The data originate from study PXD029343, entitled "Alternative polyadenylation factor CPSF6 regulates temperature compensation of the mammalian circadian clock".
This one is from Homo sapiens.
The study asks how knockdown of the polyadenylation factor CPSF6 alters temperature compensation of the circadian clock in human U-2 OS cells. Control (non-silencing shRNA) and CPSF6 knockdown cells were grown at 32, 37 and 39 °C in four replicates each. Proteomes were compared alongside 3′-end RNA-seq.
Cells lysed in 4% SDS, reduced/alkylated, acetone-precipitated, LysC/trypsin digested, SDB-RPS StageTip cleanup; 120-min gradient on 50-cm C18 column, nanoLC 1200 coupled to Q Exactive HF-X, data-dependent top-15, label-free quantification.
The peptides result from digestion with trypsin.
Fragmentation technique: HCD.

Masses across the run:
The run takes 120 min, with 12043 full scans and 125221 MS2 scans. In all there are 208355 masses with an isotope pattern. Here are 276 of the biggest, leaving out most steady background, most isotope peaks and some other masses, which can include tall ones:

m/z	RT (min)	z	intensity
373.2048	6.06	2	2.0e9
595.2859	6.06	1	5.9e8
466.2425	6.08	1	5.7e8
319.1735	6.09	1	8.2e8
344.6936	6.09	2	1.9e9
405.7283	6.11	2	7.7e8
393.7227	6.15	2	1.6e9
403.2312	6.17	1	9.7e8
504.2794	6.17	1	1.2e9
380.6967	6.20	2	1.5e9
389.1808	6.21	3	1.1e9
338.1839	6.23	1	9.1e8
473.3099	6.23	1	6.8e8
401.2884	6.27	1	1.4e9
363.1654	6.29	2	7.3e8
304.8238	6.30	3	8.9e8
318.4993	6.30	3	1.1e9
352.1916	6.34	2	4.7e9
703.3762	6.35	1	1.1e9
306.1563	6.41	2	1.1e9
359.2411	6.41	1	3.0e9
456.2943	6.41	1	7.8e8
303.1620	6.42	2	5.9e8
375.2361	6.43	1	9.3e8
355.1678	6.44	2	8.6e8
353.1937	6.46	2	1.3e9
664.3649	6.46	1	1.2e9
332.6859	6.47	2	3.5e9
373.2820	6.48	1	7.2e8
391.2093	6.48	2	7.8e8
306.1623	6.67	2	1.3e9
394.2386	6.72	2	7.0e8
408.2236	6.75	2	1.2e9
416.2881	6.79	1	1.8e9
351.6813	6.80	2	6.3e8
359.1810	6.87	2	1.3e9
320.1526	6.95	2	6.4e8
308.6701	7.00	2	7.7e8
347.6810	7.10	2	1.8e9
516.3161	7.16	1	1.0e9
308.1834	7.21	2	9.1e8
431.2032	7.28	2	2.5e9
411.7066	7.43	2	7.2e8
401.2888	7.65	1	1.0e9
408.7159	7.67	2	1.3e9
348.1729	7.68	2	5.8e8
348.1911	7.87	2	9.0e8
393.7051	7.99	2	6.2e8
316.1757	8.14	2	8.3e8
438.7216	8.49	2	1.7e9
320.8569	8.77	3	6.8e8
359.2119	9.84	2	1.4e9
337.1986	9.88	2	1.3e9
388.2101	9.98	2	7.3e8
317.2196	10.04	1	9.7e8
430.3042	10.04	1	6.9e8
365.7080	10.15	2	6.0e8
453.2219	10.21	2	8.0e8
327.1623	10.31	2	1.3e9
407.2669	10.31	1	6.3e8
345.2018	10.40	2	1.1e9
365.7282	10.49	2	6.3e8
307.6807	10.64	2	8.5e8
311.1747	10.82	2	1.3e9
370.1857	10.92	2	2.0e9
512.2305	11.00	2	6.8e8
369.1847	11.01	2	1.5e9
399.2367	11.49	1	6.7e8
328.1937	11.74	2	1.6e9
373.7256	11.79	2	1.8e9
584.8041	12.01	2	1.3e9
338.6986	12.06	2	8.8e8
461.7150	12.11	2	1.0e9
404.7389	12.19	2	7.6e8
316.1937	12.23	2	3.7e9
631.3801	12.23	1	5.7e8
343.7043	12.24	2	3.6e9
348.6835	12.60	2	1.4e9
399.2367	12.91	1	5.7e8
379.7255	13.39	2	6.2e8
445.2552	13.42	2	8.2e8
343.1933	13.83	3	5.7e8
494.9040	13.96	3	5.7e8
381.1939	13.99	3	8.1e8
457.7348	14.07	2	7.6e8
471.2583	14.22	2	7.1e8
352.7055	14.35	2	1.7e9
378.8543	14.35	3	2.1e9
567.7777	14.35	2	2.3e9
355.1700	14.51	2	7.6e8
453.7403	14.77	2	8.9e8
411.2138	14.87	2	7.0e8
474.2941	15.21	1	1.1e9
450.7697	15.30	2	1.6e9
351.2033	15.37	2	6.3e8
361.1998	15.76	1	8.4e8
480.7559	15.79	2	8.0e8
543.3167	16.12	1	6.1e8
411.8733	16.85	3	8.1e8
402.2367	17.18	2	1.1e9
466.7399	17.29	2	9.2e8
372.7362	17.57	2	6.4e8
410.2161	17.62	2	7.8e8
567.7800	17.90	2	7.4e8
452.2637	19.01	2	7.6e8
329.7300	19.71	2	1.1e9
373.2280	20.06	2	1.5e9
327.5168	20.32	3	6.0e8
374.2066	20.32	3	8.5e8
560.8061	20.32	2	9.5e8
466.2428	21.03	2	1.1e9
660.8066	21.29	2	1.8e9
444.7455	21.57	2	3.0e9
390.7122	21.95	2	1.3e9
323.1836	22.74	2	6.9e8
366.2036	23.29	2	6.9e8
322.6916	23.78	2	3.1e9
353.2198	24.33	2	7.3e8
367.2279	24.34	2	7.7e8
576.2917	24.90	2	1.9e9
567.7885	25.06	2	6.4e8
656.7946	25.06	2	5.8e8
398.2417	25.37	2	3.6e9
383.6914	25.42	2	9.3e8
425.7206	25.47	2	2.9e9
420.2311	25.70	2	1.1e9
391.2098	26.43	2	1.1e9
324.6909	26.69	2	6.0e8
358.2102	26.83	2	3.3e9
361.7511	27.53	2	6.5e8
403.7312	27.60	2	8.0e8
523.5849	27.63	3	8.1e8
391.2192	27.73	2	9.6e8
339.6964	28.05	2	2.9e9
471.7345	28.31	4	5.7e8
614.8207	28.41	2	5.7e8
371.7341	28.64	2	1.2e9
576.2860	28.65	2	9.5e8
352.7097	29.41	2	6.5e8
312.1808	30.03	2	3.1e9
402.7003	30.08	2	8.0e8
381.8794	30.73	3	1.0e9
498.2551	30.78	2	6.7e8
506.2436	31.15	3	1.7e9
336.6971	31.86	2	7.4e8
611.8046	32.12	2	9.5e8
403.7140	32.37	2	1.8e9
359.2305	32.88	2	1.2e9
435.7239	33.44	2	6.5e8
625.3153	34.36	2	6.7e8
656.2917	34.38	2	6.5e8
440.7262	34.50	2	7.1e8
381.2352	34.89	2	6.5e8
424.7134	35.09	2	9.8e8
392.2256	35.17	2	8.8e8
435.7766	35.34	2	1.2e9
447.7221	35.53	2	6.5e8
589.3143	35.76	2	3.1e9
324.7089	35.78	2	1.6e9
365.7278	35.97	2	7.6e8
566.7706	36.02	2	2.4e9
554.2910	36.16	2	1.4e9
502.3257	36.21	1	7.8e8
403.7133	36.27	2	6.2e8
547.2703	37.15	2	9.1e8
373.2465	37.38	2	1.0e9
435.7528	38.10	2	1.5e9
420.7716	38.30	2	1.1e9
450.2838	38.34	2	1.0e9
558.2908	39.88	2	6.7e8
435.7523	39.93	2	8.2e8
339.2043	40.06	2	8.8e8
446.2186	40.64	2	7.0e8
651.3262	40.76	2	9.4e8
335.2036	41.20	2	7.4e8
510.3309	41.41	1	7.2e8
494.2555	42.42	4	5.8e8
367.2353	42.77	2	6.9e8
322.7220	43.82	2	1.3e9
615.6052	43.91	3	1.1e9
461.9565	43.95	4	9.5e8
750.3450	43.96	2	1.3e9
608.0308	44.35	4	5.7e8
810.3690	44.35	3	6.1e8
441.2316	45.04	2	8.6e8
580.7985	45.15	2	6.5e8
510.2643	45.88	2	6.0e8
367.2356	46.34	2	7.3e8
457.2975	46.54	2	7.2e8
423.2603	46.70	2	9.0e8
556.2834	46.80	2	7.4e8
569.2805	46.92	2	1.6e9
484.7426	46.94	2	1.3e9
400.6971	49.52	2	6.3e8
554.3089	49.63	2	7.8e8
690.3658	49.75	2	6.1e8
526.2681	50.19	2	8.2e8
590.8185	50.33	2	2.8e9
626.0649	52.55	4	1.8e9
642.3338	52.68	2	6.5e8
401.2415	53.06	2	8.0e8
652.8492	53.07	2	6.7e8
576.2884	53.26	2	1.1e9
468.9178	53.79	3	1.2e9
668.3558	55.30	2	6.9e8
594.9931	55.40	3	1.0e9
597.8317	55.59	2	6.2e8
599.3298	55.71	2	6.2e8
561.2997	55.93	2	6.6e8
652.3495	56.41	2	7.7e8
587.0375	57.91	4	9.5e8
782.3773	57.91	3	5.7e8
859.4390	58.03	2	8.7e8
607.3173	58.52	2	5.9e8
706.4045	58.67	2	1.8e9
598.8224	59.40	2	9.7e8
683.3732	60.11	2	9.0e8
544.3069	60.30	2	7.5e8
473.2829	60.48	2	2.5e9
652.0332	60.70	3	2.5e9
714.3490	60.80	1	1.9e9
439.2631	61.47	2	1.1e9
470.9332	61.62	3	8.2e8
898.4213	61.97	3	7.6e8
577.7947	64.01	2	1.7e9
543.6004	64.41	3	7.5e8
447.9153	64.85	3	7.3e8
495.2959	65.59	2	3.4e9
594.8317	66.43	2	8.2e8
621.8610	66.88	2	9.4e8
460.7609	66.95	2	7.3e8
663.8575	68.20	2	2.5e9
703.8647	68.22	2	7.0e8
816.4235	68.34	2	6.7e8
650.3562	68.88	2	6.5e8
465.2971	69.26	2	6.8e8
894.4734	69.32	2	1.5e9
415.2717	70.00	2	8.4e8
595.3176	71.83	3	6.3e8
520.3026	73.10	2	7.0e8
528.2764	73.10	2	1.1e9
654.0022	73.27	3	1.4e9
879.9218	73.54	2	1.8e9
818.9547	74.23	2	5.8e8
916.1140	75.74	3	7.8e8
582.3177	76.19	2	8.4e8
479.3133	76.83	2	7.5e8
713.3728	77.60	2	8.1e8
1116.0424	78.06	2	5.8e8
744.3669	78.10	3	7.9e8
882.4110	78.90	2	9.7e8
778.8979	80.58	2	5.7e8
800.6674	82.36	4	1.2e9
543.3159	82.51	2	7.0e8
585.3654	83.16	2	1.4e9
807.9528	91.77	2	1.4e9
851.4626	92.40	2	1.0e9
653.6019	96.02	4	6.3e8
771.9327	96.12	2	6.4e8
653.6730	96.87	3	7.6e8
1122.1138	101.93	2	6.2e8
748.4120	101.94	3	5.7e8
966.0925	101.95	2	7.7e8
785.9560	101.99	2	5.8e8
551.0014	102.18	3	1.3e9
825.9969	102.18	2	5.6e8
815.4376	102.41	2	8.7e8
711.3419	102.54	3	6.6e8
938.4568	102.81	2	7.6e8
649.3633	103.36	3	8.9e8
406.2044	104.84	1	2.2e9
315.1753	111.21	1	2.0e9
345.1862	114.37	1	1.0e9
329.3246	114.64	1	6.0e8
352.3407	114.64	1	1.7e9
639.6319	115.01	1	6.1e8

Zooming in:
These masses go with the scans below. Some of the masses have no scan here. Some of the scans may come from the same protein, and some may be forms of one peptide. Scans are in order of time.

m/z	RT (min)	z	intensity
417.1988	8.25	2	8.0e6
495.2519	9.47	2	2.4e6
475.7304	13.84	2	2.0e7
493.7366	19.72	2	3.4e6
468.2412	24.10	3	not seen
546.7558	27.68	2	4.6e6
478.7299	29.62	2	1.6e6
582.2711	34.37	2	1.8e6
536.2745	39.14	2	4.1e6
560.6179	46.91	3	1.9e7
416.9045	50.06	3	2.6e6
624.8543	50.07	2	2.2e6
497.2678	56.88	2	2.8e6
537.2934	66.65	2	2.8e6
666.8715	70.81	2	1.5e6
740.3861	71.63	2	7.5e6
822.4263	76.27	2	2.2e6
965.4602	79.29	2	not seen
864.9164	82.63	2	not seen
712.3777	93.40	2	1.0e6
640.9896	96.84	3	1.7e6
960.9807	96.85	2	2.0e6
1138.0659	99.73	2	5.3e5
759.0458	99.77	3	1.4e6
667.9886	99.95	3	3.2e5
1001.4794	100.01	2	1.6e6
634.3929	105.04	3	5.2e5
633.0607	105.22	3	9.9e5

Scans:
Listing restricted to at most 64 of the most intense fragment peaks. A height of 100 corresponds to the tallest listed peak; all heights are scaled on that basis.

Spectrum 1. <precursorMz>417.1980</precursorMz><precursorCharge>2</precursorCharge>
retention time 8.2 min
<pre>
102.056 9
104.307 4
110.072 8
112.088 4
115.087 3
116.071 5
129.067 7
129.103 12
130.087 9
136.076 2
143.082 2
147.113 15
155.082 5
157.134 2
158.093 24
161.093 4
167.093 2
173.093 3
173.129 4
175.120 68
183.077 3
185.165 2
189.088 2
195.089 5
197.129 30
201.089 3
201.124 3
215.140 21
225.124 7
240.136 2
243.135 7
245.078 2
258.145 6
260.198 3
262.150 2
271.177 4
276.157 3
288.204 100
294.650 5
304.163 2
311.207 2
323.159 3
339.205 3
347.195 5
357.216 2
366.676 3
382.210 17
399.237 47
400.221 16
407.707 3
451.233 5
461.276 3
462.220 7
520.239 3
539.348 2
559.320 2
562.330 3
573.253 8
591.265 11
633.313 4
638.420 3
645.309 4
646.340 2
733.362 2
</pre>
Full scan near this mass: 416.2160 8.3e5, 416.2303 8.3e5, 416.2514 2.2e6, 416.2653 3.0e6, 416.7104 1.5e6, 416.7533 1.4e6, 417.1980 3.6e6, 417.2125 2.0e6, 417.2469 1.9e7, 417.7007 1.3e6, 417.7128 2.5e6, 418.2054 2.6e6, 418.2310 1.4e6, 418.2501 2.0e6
Top candidate: EIEDAEK
Estimated confidence: 0.50
Could also be: ELEDAEK, 0.50
Protein: 26S proteasome non-ATPase regulatory subunit 6 (PSMD6, Q15008) (or a close relative)
Peaks accounted for (best match):
| m/z | ion |
|---|---|
| 147.113 | y1 |
| 276.157 | y2 |
| 347.195 | y3 |
| 462.220 | y4 |
| 591.265 | y5 |
| 243.135 | b2 |
| 129.103 | y1-H2O |
| 130.087 | y1-NH3 |
| 258.145 | y2-H2O |
| 573.253 | y5-H2O |
| 225.124 | b2-H2O |
| 102.056 | a1 |
| 215.140 | a2 |

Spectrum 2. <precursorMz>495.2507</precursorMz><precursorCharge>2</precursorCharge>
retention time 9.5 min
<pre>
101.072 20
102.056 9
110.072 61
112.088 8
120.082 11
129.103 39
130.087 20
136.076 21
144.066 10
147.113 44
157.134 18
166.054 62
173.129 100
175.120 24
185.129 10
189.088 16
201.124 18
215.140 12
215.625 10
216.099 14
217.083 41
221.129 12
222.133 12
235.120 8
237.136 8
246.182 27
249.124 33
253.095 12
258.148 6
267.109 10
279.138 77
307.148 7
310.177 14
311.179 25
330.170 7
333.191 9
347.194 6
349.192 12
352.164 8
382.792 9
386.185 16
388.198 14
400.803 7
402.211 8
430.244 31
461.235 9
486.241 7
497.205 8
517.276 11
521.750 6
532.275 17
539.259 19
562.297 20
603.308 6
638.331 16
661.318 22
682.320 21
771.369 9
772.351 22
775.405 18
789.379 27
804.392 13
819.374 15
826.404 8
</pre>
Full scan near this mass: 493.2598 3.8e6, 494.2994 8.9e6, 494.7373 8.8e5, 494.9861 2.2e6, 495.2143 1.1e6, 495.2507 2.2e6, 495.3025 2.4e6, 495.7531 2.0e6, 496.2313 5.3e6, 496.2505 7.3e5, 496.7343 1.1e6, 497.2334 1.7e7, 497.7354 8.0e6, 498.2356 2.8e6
Top candidate: SLQEANAEK
Estimated confidence: 0.99
Protein: Desmoglein-2 (DSG2, Q14126)
Peaks accounted for:
| m/z | ion |
|---|---|
| 147.113 | y1 |
| 347.194 | y3 |
| 461.235 | y4 |
| 532.275 | y5 |
| 661.318 | y6 |
| 789.379 | y7 |
| 201.124 | b2 |
| 129.103 | y1-H2O |
| 130.087 | y1-NH3 |
| 258.148 | y2-H2O |
| 330.170 | y3-NH3 |
| 771.369 | y7-H2O |
| 772.351 | y7-NH3 |
| 386.185 | y7-H2O²⁺ |
| 173.129 | a2 |
| 486.241 | precursor-H2O²⁺ |
| 101.072 | imm(Q) |
| 102.056 | imm(E) |

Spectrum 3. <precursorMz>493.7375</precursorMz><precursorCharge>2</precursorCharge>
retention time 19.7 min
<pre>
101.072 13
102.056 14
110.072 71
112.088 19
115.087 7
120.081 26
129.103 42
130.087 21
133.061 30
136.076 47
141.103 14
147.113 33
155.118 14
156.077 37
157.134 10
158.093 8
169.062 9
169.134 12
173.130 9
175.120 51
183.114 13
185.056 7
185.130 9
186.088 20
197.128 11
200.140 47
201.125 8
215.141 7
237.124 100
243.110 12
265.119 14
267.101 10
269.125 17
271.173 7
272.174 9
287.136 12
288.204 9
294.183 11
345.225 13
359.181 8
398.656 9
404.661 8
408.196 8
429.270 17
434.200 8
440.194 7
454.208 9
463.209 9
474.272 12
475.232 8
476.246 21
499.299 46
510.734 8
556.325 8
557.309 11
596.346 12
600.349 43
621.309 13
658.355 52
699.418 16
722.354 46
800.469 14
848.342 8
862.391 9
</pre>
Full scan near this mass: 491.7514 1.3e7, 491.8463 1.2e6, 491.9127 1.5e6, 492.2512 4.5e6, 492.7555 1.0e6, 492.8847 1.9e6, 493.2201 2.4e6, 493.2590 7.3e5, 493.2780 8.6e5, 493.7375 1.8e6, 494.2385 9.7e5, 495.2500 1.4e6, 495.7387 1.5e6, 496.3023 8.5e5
Top candidate: TYTM(ox)EGIR
Estimated confidence: 0.99
Protein: Kinesin-like protein KIF3B (KIF3B, O15066)
Peaks accounted for:
| m/z | ion |
|---|---|
| 175.120 | y1 |
| 288.204 | y2 |
| 345.225 | y3 |
| 474.272 | y4 |
| 621.309 | y5 |
| 722.354 | y6 |
| 265.119 | b2 |
| 158.093 | y1-NH3 |
| 557.309 | y5-CH4SO |
| 658.355 | y6-CH4SO |
| 237.124 | a2 |
| 102.056 | imm(E) |
| 112.088 | imm(R-NH3) |
| 136.076 | imm(Y) |

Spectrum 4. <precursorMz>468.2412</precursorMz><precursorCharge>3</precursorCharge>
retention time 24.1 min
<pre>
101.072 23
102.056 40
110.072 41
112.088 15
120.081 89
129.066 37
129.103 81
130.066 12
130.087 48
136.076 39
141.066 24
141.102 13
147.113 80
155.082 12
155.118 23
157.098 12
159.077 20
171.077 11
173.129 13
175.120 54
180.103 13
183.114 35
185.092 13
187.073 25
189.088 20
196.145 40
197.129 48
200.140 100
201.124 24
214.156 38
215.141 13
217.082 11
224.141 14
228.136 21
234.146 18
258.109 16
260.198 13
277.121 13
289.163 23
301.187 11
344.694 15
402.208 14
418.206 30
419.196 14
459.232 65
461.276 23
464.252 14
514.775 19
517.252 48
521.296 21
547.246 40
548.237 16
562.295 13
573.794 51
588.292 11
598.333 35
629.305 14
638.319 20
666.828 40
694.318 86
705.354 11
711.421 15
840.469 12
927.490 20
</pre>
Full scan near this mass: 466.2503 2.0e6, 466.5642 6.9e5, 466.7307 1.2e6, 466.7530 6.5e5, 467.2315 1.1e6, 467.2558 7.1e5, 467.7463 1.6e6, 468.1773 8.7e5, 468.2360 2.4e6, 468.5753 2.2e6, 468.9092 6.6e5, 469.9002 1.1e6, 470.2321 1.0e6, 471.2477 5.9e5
Top candidate: NLM(ox)TSEIHNTVK
Estimated confidence: 0.99
Protein: Centromere/kinetochore protein zw10 homolog (ZW10, O43264)
Peaks accounted for:
| m/z | ion |
|---|---|
| 147.113 | y1 |
| 461.276 | y4 |
| 598.333 | y5 |
| 711.421 | y6 |
| 840.469 | y7 |
| 927.490 | y8 |
| 464.252 | y8²⁺ |
| 514.775 | y9²⁺ |
| 588.292 | y10²⁺ |
| 228.136 | b2 |
| 129.103 | y1-H2O |
| 130.087 | y1-NH3 |
| 200.140 | a2 |
| 102.056 | imm(E) |
| 110.072 | imm(H) |

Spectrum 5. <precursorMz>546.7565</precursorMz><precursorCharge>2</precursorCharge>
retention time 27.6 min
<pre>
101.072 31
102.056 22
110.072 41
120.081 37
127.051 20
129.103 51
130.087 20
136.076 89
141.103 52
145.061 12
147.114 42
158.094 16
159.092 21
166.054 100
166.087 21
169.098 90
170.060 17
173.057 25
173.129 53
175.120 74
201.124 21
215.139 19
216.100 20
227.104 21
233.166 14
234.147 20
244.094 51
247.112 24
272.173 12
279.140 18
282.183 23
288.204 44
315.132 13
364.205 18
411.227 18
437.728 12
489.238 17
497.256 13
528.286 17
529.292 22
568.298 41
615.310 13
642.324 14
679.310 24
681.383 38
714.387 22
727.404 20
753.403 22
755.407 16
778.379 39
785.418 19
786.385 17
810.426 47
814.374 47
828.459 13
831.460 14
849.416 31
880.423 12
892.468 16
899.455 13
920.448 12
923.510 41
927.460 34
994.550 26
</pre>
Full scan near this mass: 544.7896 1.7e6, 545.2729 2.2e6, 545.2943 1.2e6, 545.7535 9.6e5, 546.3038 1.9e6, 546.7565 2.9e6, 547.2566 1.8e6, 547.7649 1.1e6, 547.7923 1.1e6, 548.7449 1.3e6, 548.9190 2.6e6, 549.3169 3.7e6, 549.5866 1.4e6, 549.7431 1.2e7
Top candidate: GDAAVRDELM(ox)
Estimated confidence: 0.99
Protein: 26S proteasome non-ATPase regulatory subunit 6 (PSMD6, Q15008)
Peaks accounted for:
| m/z | ion |
|---|---|
| 166.054 | y1 |
| 279.140 | y2 |
| 679.310 | y5 |
| 778.379 | y6 |
| 849.416 | y7 |
| 920.448 | y8 |
| 173.057 | b2 |
| 244.094 | b3 |
| 315.132 | b4 |
| 814.374 | b8 |
| 927.460 | b9 |
| 215.139 | y2-CH4SO |
| 615.310 | y5-CH4SO |
| 785.418 | y7-CH4SO |
| 145.061 | a2 |
| 216.100 | a3 |
| 102.056 | imm(E) |

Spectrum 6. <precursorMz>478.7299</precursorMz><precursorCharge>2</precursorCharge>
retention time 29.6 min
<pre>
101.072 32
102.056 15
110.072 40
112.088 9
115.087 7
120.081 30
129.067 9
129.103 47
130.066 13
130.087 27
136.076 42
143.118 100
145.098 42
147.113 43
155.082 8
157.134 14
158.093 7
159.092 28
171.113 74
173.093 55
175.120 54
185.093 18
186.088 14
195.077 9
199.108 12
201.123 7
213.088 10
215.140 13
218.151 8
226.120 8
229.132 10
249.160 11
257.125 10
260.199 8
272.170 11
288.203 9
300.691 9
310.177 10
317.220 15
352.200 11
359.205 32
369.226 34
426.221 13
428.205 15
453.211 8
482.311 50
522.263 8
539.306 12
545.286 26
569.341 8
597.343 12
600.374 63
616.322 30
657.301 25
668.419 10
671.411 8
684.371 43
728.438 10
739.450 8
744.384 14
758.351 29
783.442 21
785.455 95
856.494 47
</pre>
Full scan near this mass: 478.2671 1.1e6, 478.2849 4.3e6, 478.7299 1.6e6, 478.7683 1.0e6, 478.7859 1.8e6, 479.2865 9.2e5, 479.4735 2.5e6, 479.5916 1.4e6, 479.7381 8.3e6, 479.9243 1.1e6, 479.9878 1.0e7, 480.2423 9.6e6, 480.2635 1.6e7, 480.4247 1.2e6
Top candidate: DPQAWPSR
Estimated confidence: 0.85
Could also be: TPTGFYDR, 0.10
Protein: Necdin (NDN, Q99608)
Peaks accounted for (best match):
| m/z | ion |
|---|---|
| 175.120 | y1 |
| 359.205 | y3 |
| 545.286 | y4 |
| 616.322 | y5 |
| 744.384 | y6 |
| 213.088 | b2 |
| 158.093 | y1-NH3 |
| 195.077 | b2-H2O |
| 185.093 | a2 |
| 101.072 | imm(Q) |
| 112.088 | imm(R-NH3) |
| 159.092 | imm(W) |

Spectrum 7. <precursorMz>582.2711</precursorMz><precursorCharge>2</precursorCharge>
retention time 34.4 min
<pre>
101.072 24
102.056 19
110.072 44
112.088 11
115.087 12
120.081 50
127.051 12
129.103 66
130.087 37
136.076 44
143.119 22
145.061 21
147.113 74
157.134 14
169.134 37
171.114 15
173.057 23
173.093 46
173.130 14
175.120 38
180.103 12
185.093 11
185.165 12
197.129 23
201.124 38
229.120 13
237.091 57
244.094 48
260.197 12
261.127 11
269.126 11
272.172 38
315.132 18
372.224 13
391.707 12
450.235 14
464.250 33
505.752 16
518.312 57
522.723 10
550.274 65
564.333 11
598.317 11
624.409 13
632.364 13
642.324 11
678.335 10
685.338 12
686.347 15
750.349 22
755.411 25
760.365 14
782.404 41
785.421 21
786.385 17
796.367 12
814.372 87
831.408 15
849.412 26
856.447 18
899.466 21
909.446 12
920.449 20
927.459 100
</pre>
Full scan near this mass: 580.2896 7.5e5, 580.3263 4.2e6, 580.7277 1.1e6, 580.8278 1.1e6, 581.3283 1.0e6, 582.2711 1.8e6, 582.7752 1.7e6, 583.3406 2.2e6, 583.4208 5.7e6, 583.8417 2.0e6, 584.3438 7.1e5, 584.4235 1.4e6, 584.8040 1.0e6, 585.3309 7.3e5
Against scan 5, this peptide measures about 71.03 Da heavier. The peaks in common include that scan's b2, b3, b4, b8 and b9. Moved by the same mass: scan 5's y5 to 750.349 (y6 here), y6 to 849.412 (y7 here), y7 to 920.449 (y8 here).
Top candidate: GDAAVRDELM(ox)A
Estimated confidence: 0.99
Protein: 26S proteasome non-ATPase regulatory subunit 6 (PSMD6, Q15008)
Peaks accounted for:
| m/z | ion |
|---|---|
| 237.091 | y2 |
| 750.349 | y6 |
| 849.412 | y7 |
| 920.449 | y8 |
| 173.057 | b2 |
| 244.094 | b3 |
| 315.132 | b4 |
| 685.338 | b7 |
| 814.372 | b8 |
| 927.459 | b9 |
| 173.093 | y2-CH4SO |
| 686.347 | y6-CH4SO |
| 785.421 | y7-CH4SO |
| 831.408 | y7-H2O |
| 796.367 | b8-H2O |
| 909.446 | b9-H2O |
| 145.061 | a2 |
| 899.466 | a9 |
| 550.274 | precursor-CH4SO²⁺ |
| 102.056 | imm(E) |
| 112.088 | imm(R-NH3) |

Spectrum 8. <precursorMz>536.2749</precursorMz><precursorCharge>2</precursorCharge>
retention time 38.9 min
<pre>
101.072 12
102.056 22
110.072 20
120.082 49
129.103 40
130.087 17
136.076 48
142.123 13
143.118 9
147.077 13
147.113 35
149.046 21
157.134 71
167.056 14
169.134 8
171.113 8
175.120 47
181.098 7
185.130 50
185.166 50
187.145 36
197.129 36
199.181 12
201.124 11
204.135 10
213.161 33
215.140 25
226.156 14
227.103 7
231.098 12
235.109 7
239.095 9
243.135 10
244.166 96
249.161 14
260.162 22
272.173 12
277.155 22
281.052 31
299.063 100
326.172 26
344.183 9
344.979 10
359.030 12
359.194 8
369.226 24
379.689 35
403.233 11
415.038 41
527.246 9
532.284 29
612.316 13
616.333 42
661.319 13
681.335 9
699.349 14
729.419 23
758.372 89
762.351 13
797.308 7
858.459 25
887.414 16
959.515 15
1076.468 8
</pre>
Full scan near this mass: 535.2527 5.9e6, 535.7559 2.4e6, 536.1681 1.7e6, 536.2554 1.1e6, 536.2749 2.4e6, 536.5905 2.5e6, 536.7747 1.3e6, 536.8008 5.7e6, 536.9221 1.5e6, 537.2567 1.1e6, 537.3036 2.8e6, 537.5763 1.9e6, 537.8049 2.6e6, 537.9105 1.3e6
Top candidate: ALEPEELDR
Estimated confidence: 0.99
Protein: Necdin (NDN, Q99608)
Peaks accounted for:
| m/z | ion |
|---|---|
| 175.120 | y1 |
| 403.233 | y3 |
| 661.319 | y5 |
| 758.372 | y6 |
| 379.689 | y6²⁺ |
| 887.414 | y7 |
| 185.130 | b2 |
| 157.134 | a2 |
| 102.056 | imm(E) |
Looks chimeric with: LTELGTVDPK [z=2] - y1 147.113, b2 215.140, y2 244.166, b3 344.183, y3 359.194, y6 616.333, y7 729.419, y8 858.459, y9 959.515

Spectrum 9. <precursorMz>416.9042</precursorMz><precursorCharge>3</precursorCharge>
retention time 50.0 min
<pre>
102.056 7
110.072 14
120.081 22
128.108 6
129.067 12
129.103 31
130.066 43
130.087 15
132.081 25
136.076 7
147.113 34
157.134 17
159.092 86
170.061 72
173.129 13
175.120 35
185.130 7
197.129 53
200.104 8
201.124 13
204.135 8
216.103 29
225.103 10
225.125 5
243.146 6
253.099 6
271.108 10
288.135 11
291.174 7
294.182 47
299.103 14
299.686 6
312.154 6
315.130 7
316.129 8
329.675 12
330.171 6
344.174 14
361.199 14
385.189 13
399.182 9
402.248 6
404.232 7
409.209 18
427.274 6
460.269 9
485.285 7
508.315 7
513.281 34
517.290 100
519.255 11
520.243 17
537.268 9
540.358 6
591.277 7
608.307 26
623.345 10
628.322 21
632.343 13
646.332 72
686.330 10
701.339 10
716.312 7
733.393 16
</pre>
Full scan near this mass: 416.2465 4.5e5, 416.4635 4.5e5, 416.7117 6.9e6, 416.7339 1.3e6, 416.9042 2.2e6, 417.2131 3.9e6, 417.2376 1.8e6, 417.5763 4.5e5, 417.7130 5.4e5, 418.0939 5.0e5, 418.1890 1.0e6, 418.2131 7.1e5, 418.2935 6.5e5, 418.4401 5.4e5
Top candidate: VREQIDTLFK
Estimated confidence: 0.90
Protein: CCAAT/enhancer-binding protein zeta (CEBPZ, Q03701)
Peaks accounted for:
| m/z | ion |
|---|---|
| 147.113 | y1 |
| 294.182 | y2 |
| 204.135 | y3²⁺ |
| 508.315 | y4 |
| 623.345 | y5 |
| 513.281 | b4 |
| 129.103 | y1-H2O |
| 130.087 | y1-NH3 |
| 485.285 | a4 |
| 102.056 | imm(E) |
| 120.081 | imm(F) |

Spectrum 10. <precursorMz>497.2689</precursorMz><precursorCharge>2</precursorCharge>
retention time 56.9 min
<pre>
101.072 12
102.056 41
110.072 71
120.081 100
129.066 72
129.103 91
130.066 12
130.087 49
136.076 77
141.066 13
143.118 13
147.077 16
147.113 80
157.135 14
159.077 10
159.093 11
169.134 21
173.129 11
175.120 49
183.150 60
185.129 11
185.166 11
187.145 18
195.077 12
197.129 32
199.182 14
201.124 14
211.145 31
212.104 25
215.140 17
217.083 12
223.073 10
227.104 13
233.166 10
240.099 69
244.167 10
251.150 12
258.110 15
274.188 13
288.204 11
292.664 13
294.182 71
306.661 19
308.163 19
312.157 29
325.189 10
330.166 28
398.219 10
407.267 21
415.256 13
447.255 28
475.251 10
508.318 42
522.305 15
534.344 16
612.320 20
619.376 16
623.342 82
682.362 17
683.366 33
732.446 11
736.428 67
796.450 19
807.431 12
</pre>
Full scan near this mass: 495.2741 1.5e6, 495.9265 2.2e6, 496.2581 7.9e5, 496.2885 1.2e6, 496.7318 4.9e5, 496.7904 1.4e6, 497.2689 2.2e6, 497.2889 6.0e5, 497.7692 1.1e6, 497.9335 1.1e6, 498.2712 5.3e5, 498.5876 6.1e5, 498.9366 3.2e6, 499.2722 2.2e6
Compared with scan 9, this peptide measures about 255.17 Da lighter. The peaks in common include that scan's y1, y2, y4 and y5. Shifted by that mass: that scan's b4 to 258.110 (b2 here).
Top candidate: EQIDTLFK
Estimated confidence: 0.99
Protein: CCAAT/enhancer-binding protein zeta (CEBPZ, Q03701)
Peaks accounted for:
| m/z | ion |
|---|---|
| 147.113 | y1 |
| 294.182 | y2 |
| 407.267 | y3 |
| 508.318 | y4 |
| 623.342 | y5 |
| 736.428 | y6 |
| 258.110 | b2 |
| 129.103 | y1-H2O |
| 130.087 | y1-NH3 |
| 240.099 | b2-H2O |
| 102.056 | a1 |
| 312.157 | IDT-H2O internal |
| 330.166 | IDT internal |
| 101.072 | imm(Q) |
| 120.081 | imm(F) |

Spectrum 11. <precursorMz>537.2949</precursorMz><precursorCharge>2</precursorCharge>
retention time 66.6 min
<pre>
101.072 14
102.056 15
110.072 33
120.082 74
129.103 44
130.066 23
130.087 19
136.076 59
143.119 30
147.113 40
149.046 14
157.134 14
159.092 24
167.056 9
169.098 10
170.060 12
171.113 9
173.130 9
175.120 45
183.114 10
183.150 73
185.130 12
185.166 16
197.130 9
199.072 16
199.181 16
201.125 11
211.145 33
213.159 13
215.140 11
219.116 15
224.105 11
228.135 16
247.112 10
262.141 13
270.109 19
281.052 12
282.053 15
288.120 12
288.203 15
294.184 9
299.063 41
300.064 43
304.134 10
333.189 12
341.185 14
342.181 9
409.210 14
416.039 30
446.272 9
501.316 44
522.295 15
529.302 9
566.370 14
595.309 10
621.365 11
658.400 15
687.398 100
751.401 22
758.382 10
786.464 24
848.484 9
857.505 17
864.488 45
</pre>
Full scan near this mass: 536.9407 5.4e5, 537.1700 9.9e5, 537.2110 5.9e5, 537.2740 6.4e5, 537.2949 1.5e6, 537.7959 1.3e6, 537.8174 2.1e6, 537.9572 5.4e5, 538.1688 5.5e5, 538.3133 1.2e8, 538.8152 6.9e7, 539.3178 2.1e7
Top candidate: ESAVWNVLR
Estimated confidence: 0.99
Protein: Necdin (NDN, Q99608)
Peaks accounted for:
| m/z | ion |
|---|---|
| 175.120 | y1 |
| 288.203 | y2 |
| 501.316 | y4 |
| 687.398 | y5 |
| 786.464 | y6 |
| 857.505 | y7 |
| 288.120 | b3 |
| 199.072 | b2-H2O |
| 270.109 | b3-H2O |
| 102.056 | a1 |
| 159.092 | imm(W) |

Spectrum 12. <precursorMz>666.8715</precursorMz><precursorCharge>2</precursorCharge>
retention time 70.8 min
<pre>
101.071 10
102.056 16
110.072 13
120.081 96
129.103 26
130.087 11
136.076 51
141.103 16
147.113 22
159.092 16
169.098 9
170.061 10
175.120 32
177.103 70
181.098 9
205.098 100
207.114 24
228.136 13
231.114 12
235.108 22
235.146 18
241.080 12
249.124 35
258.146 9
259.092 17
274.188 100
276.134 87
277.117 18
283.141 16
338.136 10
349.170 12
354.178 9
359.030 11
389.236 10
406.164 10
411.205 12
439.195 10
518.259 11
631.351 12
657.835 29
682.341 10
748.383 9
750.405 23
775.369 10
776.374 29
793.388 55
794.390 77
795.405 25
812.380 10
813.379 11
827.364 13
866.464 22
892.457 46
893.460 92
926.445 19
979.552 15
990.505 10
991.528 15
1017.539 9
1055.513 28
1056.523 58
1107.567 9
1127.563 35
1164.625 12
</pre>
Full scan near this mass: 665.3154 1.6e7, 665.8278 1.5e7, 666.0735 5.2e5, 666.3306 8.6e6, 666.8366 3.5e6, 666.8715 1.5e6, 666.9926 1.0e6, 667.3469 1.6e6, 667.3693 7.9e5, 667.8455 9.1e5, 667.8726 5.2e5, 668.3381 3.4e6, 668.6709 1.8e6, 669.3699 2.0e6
Top candidate: APGQLALFSVSDK
Estimated confidence: 0.90
Protein: Bifunctional purine biosynthesis protein ATIC (ATIC, P31939)
Peaks accounted for:
| m/z | ion |
|---|---|
| 147.113 | y1 |
| 349.170 | y3 |
| 682.341 | y6 |
| 866.464 | y8 |
| 979.552 | y9 |
| 1164.625 | y11 |
| 631.351 | y12²⁺ |
| 169.098 | b2 |
| 354.178 | b4 |
| 129.103 | y1-H2O |
| 130.087 | y1-NH3 |
| 141.103 | a2 |
| 101.071 | imm(Q) |
| 120.081 | imm(F) |
Looks chimeric with: GFAYVQFEDVR [z=2] - y1 175.120, b2 205.098, y2 274.188, b3 276.134, b4 439.195, y4 518.259, y6 793.388, y7 892.457, y8 1055.513

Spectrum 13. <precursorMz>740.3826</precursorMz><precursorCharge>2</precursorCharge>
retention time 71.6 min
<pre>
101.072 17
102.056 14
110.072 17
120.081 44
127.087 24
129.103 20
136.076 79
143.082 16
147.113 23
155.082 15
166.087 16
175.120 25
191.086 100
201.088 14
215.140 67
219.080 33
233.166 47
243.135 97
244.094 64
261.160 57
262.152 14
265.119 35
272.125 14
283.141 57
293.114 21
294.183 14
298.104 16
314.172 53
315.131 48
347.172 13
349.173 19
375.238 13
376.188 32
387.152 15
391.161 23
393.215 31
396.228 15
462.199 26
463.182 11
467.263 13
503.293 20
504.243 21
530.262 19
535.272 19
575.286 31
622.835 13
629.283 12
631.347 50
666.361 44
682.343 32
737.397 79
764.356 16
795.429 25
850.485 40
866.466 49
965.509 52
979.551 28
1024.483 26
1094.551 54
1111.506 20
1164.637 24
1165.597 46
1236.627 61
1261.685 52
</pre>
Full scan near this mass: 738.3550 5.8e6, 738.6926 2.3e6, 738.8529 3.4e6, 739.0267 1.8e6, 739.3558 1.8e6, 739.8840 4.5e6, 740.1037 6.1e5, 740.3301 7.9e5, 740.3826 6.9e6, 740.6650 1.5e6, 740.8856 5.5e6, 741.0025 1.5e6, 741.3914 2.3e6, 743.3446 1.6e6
Relative to scan 12, this peptide measures about 147.02 Da heavier. Recurring here: that scan's y1, y3, y6, y8, y9, y11 and y12²⁺.
Top candidate: M(ox)APGQLALFSVSDK
Estimated confidence: 0.99
Protein: Bifunctional purine biosynthesis protein ATIC (ATIC, P31939)
Peaks accounted for:
| m/z | ion |
|---|---|
| 147.113 | y1 |
| 349.173 | y3 |
| 535.272 | y5 |
| 682.343 | y6 |
| 795.429 | y7 |
| 866.466 | y8 |
| 979.551 | y9 |
| 1164.637 | y11 |
| 1261.685 | y12 |
| 631.347 | y12²⁺ |
| 219.080 | b2 |
| 129.103 | y1-H2O |
| 622.835 | y12-NH3²⁺ |
| 155.082 | b2-CH4SO |
| 191.086 | a2 |
| 283.141 | PGQ internal |
| 396.228 | PGQL internal |
| 467.263 | PGQLA internal |
| 101.072 | imm(Q) |
| 120.081 | imm(F) |
Looks chimeric with: LEAAEDIAYQLSR [z=2] - y1 175.120, b2 243.135, y2 262.152, b3 314.172, y3 375.238, y4 503.293, b6 629.283, y5 666.361, y6 737.397, y7 850.485, y8 965.509, y9 1094.551, y10 1165.597, y11 1236.627

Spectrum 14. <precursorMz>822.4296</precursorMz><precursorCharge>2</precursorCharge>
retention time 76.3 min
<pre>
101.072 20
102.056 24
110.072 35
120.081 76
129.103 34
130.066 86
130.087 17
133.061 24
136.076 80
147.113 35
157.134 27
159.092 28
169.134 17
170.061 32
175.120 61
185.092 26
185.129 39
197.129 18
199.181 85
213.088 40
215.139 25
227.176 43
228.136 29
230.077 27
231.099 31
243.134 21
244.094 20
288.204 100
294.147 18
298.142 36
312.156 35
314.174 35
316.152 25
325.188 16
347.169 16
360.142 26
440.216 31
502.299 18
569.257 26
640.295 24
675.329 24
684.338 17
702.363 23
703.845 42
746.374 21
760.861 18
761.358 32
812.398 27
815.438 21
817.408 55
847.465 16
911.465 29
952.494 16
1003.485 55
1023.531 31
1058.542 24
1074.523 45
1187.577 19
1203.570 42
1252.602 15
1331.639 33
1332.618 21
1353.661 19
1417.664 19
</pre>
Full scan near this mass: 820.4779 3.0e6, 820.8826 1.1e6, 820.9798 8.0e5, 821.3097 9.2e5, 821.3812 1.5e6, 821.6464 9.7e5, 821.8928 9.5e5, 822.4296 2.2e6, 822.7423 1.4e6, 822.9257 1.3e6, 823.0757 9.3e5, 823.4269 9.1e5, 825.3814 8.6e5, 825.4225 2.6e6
Top candidate: LITEEFVQM(ox)NYLK
Estimated confidence: 0.99
Protein: Necdin (NDN, Q99608)
Peaks accounted for:
| m/z | ion |
|---|---|
| 147.113 | y1 |
| 684.338 | y5 |
| 812.398 | y6 |
| 911.465 | y7 |
| 1058.542 | y8 |
| 1187.577 | y9 |
| 1417.664 | y11 |
| 227.176 | b2 |
| 129.103 | y1-H2O |
| 130.087 | y1-NH3 |
| 847.465 | y7-CH4SO |
| 1353.661 | y11-CH4SO |
| 1203.570 | b10-H2O |
| 199.181 | a2 |
| 360.142 | TEE internal |
| 101.072 | imm(Q) |
| 102.056 | imm(E) |
| 120.081 | imm(F) |
| 136.076 | imm(Y) |

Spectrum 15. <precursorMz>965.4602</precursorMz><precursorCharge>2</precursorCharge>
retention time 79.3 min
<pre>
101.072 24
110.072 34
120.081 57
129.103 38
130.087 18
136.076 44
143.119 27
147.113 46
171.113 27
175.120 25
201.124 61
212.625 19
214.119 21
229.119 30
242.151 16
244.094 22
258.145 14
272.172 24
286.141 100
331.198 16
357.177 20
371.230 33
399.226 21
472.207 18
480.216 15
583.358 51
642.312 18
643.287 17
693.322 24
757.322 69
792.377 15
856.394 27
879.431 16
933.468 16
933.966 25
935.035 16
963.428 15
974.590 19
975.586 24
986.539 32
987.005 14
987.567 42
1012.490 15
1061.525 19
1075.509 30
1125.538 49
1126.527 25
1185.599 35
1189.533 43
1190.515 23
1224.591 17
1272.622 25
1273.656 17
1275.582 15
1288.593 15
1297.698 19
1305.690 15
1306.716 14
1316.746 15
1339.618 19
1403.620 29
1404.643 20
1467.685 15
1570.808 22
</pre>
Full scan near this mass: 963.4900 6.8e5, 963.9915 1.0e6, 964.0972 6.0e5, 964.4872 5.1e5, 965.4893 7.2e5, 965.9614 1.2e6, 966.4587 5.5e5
Top candidate: GIDIQDVSM(ox)VVNYDM(ox)AK
Estimated confidence: 0.99
Protein: Probable ATP-dependent RNA helicase DDX23 (DDX23, Q9BUQ8)
Peaks accounted for:
| m/z | ion |
|---|---|
| 147.113 | y1 |
| 480.216 | y4 |
| 643.287 | y5 |
| 757.322 | y6 |
| 856.394 | y7 |
| 1189.533 | y10 |
| 1288.593 | y11 |
| 1403.620 | y12 |
| 171.113 | b2 |
| 286.141 | b3 |
| 399.226 | b4 |
| 642.312 | b6 |
| 129.103 | y1-H2O |
| 130.087 | y1-NH3 |
| 201.124 | y2-NH3 |
| 693.322 | y6-CH4SO |
| 1125.538 | y10-CH4SO |
| 1339.618 | y12-CH4SO |
| 1467.685 | y13-CH4SO |
| 143.119 | a2 |
| 258.145 | a3 |
| 371.230 | a4 |
| 357.177 | DIQ internal |
| 472.207 | DIQD internal |
| 101.072 | imm(Q) |
| 136.076 | imm(Y) |

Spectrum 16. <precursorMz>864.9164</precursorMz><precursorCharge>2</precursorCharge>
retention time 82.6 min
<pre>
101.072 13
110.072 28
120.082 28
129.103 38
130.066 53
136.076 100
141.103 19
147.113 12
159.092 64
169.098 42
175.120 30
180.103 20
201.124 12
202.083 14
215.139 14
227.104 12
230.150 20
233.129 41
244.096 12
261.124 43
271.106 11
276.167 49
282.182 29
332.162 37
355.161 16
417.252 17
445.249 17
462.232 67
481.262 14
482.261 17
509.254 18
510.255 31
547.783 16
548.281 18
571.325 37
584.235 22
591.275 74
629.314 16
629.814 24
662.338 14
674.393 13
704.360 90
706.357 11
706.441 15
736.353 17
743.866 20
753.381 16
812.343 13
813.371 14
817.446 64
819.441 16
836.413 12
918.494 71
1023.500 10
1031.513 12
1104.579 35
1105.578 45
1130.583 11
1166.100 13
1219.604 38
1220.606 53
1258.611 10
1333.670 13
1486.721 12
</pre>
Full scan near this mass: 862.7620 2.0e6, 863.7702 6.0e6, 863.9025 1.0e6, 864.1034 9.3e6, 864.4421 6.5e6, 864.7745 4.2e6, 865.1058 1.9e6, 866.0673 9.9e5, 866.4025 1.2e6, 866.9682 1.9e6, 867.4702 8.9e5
Top candidate: unassigned

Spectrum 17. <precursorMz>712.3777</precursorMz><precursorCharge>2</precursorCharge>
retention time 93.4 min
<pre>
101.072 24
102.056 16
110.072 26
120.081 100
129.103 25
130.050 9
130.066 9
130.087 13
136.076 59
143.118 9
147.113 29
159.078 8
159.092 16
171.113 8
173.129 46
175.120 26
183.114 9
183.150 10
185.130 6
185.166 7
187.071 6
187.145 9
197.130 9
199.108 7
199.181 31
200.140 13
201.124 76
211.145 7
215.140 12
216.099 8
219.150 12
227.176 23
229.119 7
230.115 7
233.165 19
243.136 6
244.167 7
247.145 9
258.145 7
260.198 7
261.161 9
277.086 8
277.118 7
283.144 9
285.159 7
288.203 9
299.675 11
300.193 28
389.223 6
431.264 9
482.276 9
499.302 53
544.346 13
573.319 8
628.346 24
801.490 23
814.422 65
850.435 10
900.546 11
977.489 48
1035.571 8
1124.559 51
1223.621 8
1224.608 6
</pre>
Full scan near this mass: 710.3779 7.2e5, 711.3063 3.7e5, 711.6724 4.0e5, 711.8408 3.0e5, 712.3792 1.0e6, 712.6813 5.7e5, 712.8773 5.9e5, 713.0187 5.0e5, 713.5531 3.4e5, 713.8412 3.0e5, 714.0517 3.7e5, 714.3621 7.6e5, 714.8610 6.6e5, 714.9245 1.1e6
Top candidate: SLVFYWEPLNR
Estimated confidence: 0.99
Protein: Pyridoxine-5'-phosphate oxidase (PNPO, Q9NVS9)
Peaks accounted for:
| m/z | ion |
|---|---|
| 175.120 | y1 |
| 499.302 | y4 |
| 628.346 | y5 |
| 814.422 | y6 |
| 977.489 | y7 |
| 1124.559 | y8 |
| 1223.621 | y9 |
| 201.124 | b2 |
| 300.193 | b3 |
| 482.276 | y4-NH3 |
| 183.114 | b2-H2O |
| 173.129 | a2 |
| 183.150 | PL-CO internal |
| 211.145 | PL internal |
| 219.150 | VF-CO internal |
| 247.145 | VF internal |
| 102.056 | imm(E) |
| 120.081 | imm(F) |
| 136.076 | imm(Y) |
| 159.092 | imm(W) |

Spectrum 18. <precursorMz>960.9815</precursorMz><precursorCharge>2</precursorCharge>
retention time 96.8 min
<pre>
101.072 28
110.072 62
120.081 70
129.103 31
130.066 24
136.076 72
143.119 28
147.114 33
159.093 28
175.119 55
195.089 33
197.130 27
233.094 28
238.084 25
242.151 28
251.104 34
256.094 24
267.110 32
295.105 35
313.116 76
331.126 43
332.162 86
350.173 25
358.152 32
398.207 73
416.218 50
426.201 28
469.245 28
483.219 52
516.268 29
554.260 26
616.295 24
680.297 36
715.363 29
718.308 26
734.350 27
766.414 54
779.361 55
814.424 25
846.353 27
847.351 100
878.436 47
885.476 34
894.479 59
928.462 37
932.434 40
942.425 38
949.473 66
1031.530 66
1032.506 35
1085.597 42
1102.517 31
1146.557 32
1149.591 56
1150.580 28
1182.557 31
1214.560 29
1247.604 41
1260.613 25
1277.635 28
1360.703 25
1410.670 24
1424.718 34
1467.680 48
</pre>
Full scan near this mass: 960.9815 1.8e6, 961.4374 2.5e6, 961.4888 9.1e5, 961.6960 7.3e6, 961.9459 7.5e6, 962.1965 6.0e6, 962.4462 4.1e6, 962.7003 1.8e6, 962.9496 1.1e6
Top candidate: YSVFFQSLAVVEQEM(ox)K
Estimated confidence: 0.99
Protein: 26S proteasome non-ATPase regulatory subunit 6 (PSMD6, Q15008)
Peaks accounted for:
| m/z | ion |
|---|---|
| 147.114 | y1 |
| 680.297 | y5 |
| 779.361 | y6 |
| 878.436 | y7 |
| 949.473 | y8 |
| 1149.591 | y10 |
| 1424.718 | y12 |
| 251.104 | b2 |
| 350.173 | b3 |
| 129.103 | y1-H2O |
| 616.295 | y5-CH4SO |
| 715.363 | y6-CH4SO |
| 885.476 | y8-CH4SO |
| 1085.597 | y10-CH4SO |
| 1260.613 | y11-NH3 |
| 233.094 | b2-H2O |
| 332.162 | b3-H2O |
| 101.072 | imm(Q) |
| 120.081 | imm(F) |
| 136.076 | imm(Y) |
Looks chimeric with: EGSGIGAIDSNLDWSHNFTNM(ox)LGYTDHQFTELTR [z=4] - y1 175.119, b4 331.126, y6 766.414, y7 894.479, y8 1031.530, y9 1146.557, y10 1247.604, y11 1410.670

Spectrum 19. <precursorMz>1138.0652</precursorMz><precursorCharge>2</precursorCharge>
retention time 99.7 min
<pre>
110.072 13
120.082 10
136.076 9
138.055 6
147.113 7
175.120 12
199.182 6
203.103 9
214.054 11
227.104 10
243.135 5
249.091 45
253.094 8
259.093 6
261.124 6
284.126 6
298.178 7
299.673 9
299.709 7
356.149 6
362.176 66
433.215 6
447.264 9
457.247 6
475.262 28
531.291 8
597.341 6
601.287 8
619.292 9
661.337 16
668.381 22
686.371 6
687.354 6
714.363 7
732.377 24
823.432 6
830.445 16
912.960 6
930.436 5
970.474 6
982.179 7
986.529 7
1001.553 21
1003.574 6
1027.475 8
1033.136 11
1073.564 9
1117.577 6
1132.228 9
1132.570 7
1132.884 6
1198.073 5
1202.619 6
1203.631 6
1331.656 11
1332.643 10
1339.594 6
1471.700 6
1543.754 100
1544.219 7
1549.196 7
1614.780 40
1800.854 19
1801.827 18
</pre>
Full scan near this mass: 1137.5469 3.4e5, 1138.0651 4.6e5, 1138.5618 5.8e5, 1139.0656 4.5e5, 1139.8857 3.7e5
Top candidate: TM(ox)ILWAPDEESGVWLEQVR
Estimated confidence: 0.99
Protein: Elongator complex protein 2 (ELP2, Q6IA86)
Peaks accounted for:
| m/z | ion |
|---|---|
| 175.120 | y1 |
| 531.291 | y4 |
| 830.445 | y6 |
| 986.529 | y8 |
| 1073.564 | y9 |
| 1202.619 | y10 |
| 1331.656 | y11 |
| 1543.754 | y13 |
| 1614.780 | y14 |
| 1800.854 | y15 |
| 249.091 | b2 |
| 362.176 | b3 |
| 475.262 | b4 |
| 661.337 | b5 |
| 732.377 | b6 |
| 298.178 | b3-CH4SO |
| 457.247 | b4-H2O |
| 597.341 | b5-CH4SO |
| 668.381 | b6-CH4SO |
| 714.363 | b6-H2O |
| 447.264 | a4 |
| 243.135 | LE internal |
| 259.093 | EE internal |
| 284.126 | APD internal |
| 1203.631 | y10 M+1 |

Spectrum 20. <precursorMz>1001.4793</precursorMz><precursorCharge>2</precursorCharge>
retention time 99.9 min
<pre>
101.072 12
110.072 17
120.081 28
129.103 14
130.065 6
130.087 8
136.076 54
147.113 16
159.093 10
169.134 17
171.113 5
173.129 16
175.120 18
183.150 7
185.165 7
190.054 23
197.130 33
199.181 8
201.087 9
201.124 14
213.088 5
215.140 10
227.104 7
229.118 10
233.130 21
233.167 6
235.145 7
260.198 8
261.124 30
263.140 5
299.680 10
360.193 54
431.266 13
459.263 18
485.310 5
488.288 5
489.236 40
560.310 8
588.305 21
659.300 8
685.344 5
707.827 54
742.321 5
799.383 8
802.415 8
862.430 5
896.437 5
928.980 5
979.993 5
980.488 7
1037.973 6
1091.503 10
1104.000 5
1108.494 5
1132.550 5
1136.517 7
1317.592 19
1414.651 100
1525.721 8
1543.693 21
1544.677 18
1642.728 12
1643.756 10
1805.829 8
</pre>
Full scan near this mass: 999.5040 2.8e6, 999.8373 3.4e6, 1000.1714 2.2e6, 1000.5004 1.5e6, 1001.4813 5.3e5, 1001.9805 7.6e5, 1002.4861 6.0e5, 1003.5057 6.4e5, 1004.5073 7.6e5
Top candidate: VPYVEPPEYEFFWGSR
Estimated confidence: 0.99
Protein: Necdin (NDN, Q99608)
Peaks accounted for:
| m/z | ion |
|---|---|
| 175.120 | y1 |
| 799.383 | y6 |
| 1091.503 | y8 |
| 1317.592 | y10 |
| 659.300 | y10²⁺ |
| 1414.651 | y11 |
| 707.827 | y11²⁺ |
| 1543.693 | y12 |
| 1805.829 | y14 |
| 197.130 | b2 |
| 360.193 | b3 |
| 459.263 | b4 |
| 588.305 | b5 |
| 169.134 | a2 |
| 431.266 | a4 |
| 560.310 | a5 |
| 201.124 | VE-CO internal |
| 227.104 | EP internal |
| 229.118 | VE internal |
| 233.130 | PY-CO internal |
| 235.145 | YV-CO internal |
| 261.124 | PY internal |
| 263.140 | YV internal |
| 489.236 | PYVE internal |
| 120.081 | imm(F) |
| 136.076 | imm(Y) |
| 159.093 | imm(W) |

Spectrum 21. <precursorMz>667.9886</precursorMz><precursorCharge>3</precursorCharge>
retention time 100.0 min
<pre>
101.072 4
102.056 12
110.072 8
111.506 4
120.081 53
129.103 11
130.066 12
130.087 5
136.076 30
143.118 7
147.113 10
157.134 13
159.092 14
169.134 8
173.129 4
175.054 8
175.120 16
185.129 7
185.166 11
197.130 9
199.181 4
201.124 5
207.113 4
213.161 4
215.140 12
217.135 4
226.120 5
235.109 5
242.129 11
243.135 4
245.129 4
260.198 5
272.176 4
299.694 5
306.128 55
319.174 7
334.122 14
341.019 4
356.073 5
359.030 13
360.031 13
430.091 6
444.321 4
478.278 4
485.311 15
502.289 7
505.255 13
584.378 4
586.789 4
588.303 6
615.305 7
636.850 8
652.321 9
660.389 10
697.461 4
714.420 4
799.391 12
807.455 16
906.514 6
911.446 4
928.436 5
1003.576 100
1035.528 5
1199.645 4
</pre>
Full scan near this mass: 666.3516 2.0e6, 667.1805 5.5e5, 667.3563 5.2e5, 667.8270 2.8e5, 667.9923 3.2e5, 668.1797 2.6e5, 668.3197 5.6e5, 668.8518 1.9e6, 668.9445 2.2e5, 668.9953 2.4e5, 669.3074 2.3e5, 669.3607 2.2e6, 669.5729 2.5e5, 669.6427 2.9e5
Same neutral mass as scan 20, in a different charge state and at about the same time. Shared peaks include that scan's b2, b5, y1 and y6.
Top candidate: VPYVEPPEYEFFWGSR
Estimated confidence: 0.99
Protein: Necdin (NDN, Q99608)
Peaks accounted for:
| m/z | ion |
|---|---|
| 175.120 | y1 |
| 319.174 | y3 |
| 505.255 | y4 |
| 652.321 | y5 |
| 799.391 | y6 |
| 928.436 | y7 |
| 197.130 | b2 |
| 588.303 | b5 |
| 245.129 | y2-NH3 |
| 169.134 | a2 |
| 102.056 | imm(E) |
| 120.081 | imm(F) |
| 136.076 | imm(Y) |
| 159.092 | imm(W) |

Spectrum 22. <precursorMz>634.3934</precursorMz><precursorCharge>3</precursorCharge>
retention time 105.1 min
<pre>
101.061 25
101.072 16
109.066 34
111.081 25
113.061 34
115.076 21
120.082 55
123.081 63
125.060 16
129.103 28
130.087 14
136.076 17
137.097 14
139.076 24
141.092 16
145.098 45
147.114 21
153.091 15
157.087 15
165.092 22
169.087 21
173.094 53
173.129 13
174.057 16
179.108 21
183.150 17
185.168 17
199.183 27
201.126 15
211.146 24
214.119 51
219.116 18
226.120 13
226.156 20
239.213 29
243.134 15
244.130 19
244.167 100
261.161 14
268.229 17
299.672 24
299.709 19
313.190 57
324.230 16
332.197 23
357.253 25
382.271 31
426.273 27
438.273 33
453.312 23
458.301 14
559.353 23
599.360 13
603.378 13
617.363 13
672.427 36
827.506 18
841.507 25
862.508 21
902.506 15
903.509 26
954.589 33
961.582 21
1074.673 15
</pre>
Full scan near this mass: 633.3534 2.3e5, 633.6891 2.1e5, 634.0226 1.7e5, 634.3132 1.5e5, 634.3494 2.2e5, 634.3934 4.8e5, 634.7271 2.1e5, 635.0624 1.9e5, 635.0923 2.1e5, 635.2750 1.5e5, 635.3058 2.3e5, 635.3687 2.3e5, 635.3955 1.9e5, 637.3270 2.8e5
Top candidate: TAAFLIPLLVW(kyn)ITTLPK
Estimated confidence: 0.90
Protein: Probable ATP-dependent RNA helicase DDX23 (DDX23, Q9BUQ8)
Peaks accounted for:
| m/z | ion |
|---|---|
| 147.114 | y1 |
| 244.167 | y2 |
| 357.253 | y3 |
| 458.301 | y4 |
| 559.353 | y5 |
| 672.427 | y6 |
| 862.508 | y7 |
| 961.582 | y8 |
| 1074.673 | y9 |
| 173.094 | b2 |
| 244.130 | b3 |
| 617.363 | b6 |
| 827.506 | b8 |
| 129.103 | y1-H2O |
| 130.087 | y1-NH3 |
| 226.156 | y2-H2O |
| 226.120 | b3-H2O |
| 599.360 | b6-H2O |
| 145.098 | a2 |
| 324.230 | LIP internal |
| 332.197 | AFL internal |
| 120.082 | imm(F) |

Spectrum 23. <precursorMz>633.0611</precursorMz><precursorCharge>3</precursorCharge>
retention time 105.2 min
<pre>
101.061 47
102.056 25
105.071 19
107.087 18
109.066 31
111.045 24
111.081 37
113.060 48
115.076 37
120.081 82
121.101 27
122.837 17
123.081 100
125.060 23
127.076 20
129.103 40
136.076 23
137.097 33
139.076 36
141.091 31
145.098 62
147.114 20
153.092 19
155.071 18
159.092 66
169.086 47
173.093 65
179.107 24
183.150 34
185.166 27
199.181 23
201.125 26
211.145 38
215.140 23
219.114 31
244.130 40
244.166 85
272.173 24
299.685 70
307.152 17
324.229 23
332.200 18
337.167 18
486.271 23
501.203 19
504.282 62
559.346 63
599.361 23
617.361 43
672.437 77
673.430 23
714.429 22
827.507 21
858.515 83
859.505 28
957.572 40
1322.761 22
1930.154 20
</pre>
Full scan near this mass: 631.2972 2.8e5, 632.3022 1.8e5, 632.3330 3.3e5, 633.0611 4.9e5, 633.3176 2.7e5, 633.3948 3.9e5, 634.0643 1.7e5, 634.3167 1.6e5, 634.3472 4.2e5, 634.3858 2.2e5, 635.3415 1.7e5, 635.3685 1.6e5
Compared with scan 22, this peptide measures about 4.00 Da lighter. Recurring here: scan 22's b2, b3, b6, b8, y1, y2, y5 and y6. Shifted by that mass: that scan's y7 to 858.515, y8 to 957.572.
Top candidate: TAAFLIPLLVWITTLPK
Estimated confidence: 0.99
Protein: Probable ATP-dependent RNA helicase DDX23 (DDX23, Q9BUQ8)
Peaks accounted for:
| m/z | ion |
|---|---|
| 147.114 | y1 |
| 244.166 | y2 |
| 559.346 | y5 |
| 672.437 | y6 |
| 858.515 | y7 |
| 957.572 | y8 |
| 173.093 | b2 |
| 244.130 | b3 |
| 504.282 | b5 |
| 617.361 | b6 |
| 714.429 | b7 |
| 827.507 | b8 |
| 129.103 | y1-H2O |
| 486.271 | b5-H2O |
| 599.361 | b6-H2O |
| 145.098 | a2 |
| 183.150 | IP-CO internal |
| 211.145 | IP internal |
| 215.140 | IT internal |
| 219.114 | AF internal |
| 324.229 | LIP internal |
| 332.200 | AFL internal |
| 120.081 | imm(F) |
| 159.092 | imm(W) |

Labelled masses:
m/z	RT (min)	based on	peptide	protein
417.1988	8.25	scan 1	EIEDAEK (I or L uncertain)	PSMD6 (or a close relative)
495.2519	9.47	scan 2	SLQEANAEK	DSG2
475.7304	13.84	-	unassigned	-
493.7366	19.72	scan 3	TYTM(ox)EGIR	KIF3B
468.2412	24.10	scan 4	NLM(ox)TSEIHNTVK	ZW10
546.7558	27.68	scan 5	GDAAVRDELM(ox)	PSMD6
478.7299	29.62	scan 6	DPQAWPSR	NDN
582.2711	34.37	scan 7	GDAAVRDELM(ox)A	PSMD6
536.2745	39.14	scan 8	ALEPEELDR	NDN
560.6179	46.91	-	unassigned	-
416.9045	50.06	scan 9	VREQIDTLFK	CEBPZ
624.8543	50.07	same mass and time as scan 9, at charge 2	VREQIDTLFK	CEBPZ
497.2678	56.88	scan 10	EQIDTLFK	CEBPZ
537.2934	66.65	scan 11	ESAVWNVLR	NDN
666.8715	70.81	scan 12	APGQLALFSVSDK	ATIC
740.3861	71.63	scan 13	M(ox)APGQLALFSVSDK	ATIC
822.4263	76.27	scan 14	LITEEFVQM(ox)NYLK	NDN
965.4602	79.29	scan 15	GIDIQDVSM(ox)VVNYDM(ox)AK	DDX23
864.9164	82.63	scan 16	unassigned	-
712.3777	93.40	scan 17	SLVFYWEPLNR	PNPO
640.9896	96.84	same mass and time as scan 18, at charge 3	YSVFFQSLAVVEQEM(ox)K	PSMD6
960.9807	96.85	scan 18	YSVFFQSLAVVEQEM(ox)K	PSMD6
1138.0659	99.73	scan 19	TM(ox)ILWAPDEESGVWLEQVR	ELP2
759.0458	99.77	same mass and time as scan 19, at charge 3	TM(ox)ILWAPDEESGVWLEQVR	ELP2
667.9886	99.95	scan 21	VPYVEPPEYEFFWGSR	NDN
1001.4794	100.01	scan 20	VPYVEPPEYEFFWGSR	NDN
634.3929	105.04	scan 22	TAAFLIPLLVW(kyn)ITTLPK	DDX23
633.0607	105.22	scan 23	TAAFLIPLLVWITTLPK	DDX23

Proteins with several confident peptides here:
- Scans 1, 5, 7 and 18: 4 peptides of 26S proteasome non-ATPase regulatory subunit 6 (PSMD6, Q15008). These scans cover residues 33-43, 87-93 and 268-283 of its 389 residues. 1 of the peptides could also come from a close relative.
- Scans 6, 8, 11, 14, 20 and 21: 5 peptides of Necdin (NDN, Q99608). These scans cover residues 170-178, 207-215, 234-246, 250-265 and 286-293 of its 321 residues.
- Scans 9 and 10: 2 peptides of CCAAT/enhancer-binding protein zeta (CEBPZ, Q03701). These scans cover residues 504-513 of its 1054 residues.
- Scans 12 and 13: 2 peptides of Bifunctional purine biosynthesis protein ATIC (ATIC, P31939). These scans cover residues 1-14 of its 592 residues.
- Scans 15, 22 and 23: 2 peptides of Probable ATP-dependent RNA helicase DDX23 (DDX23, Q9BUQ8). These scans cover residues 442-458 and 727-743 of its 820 residues.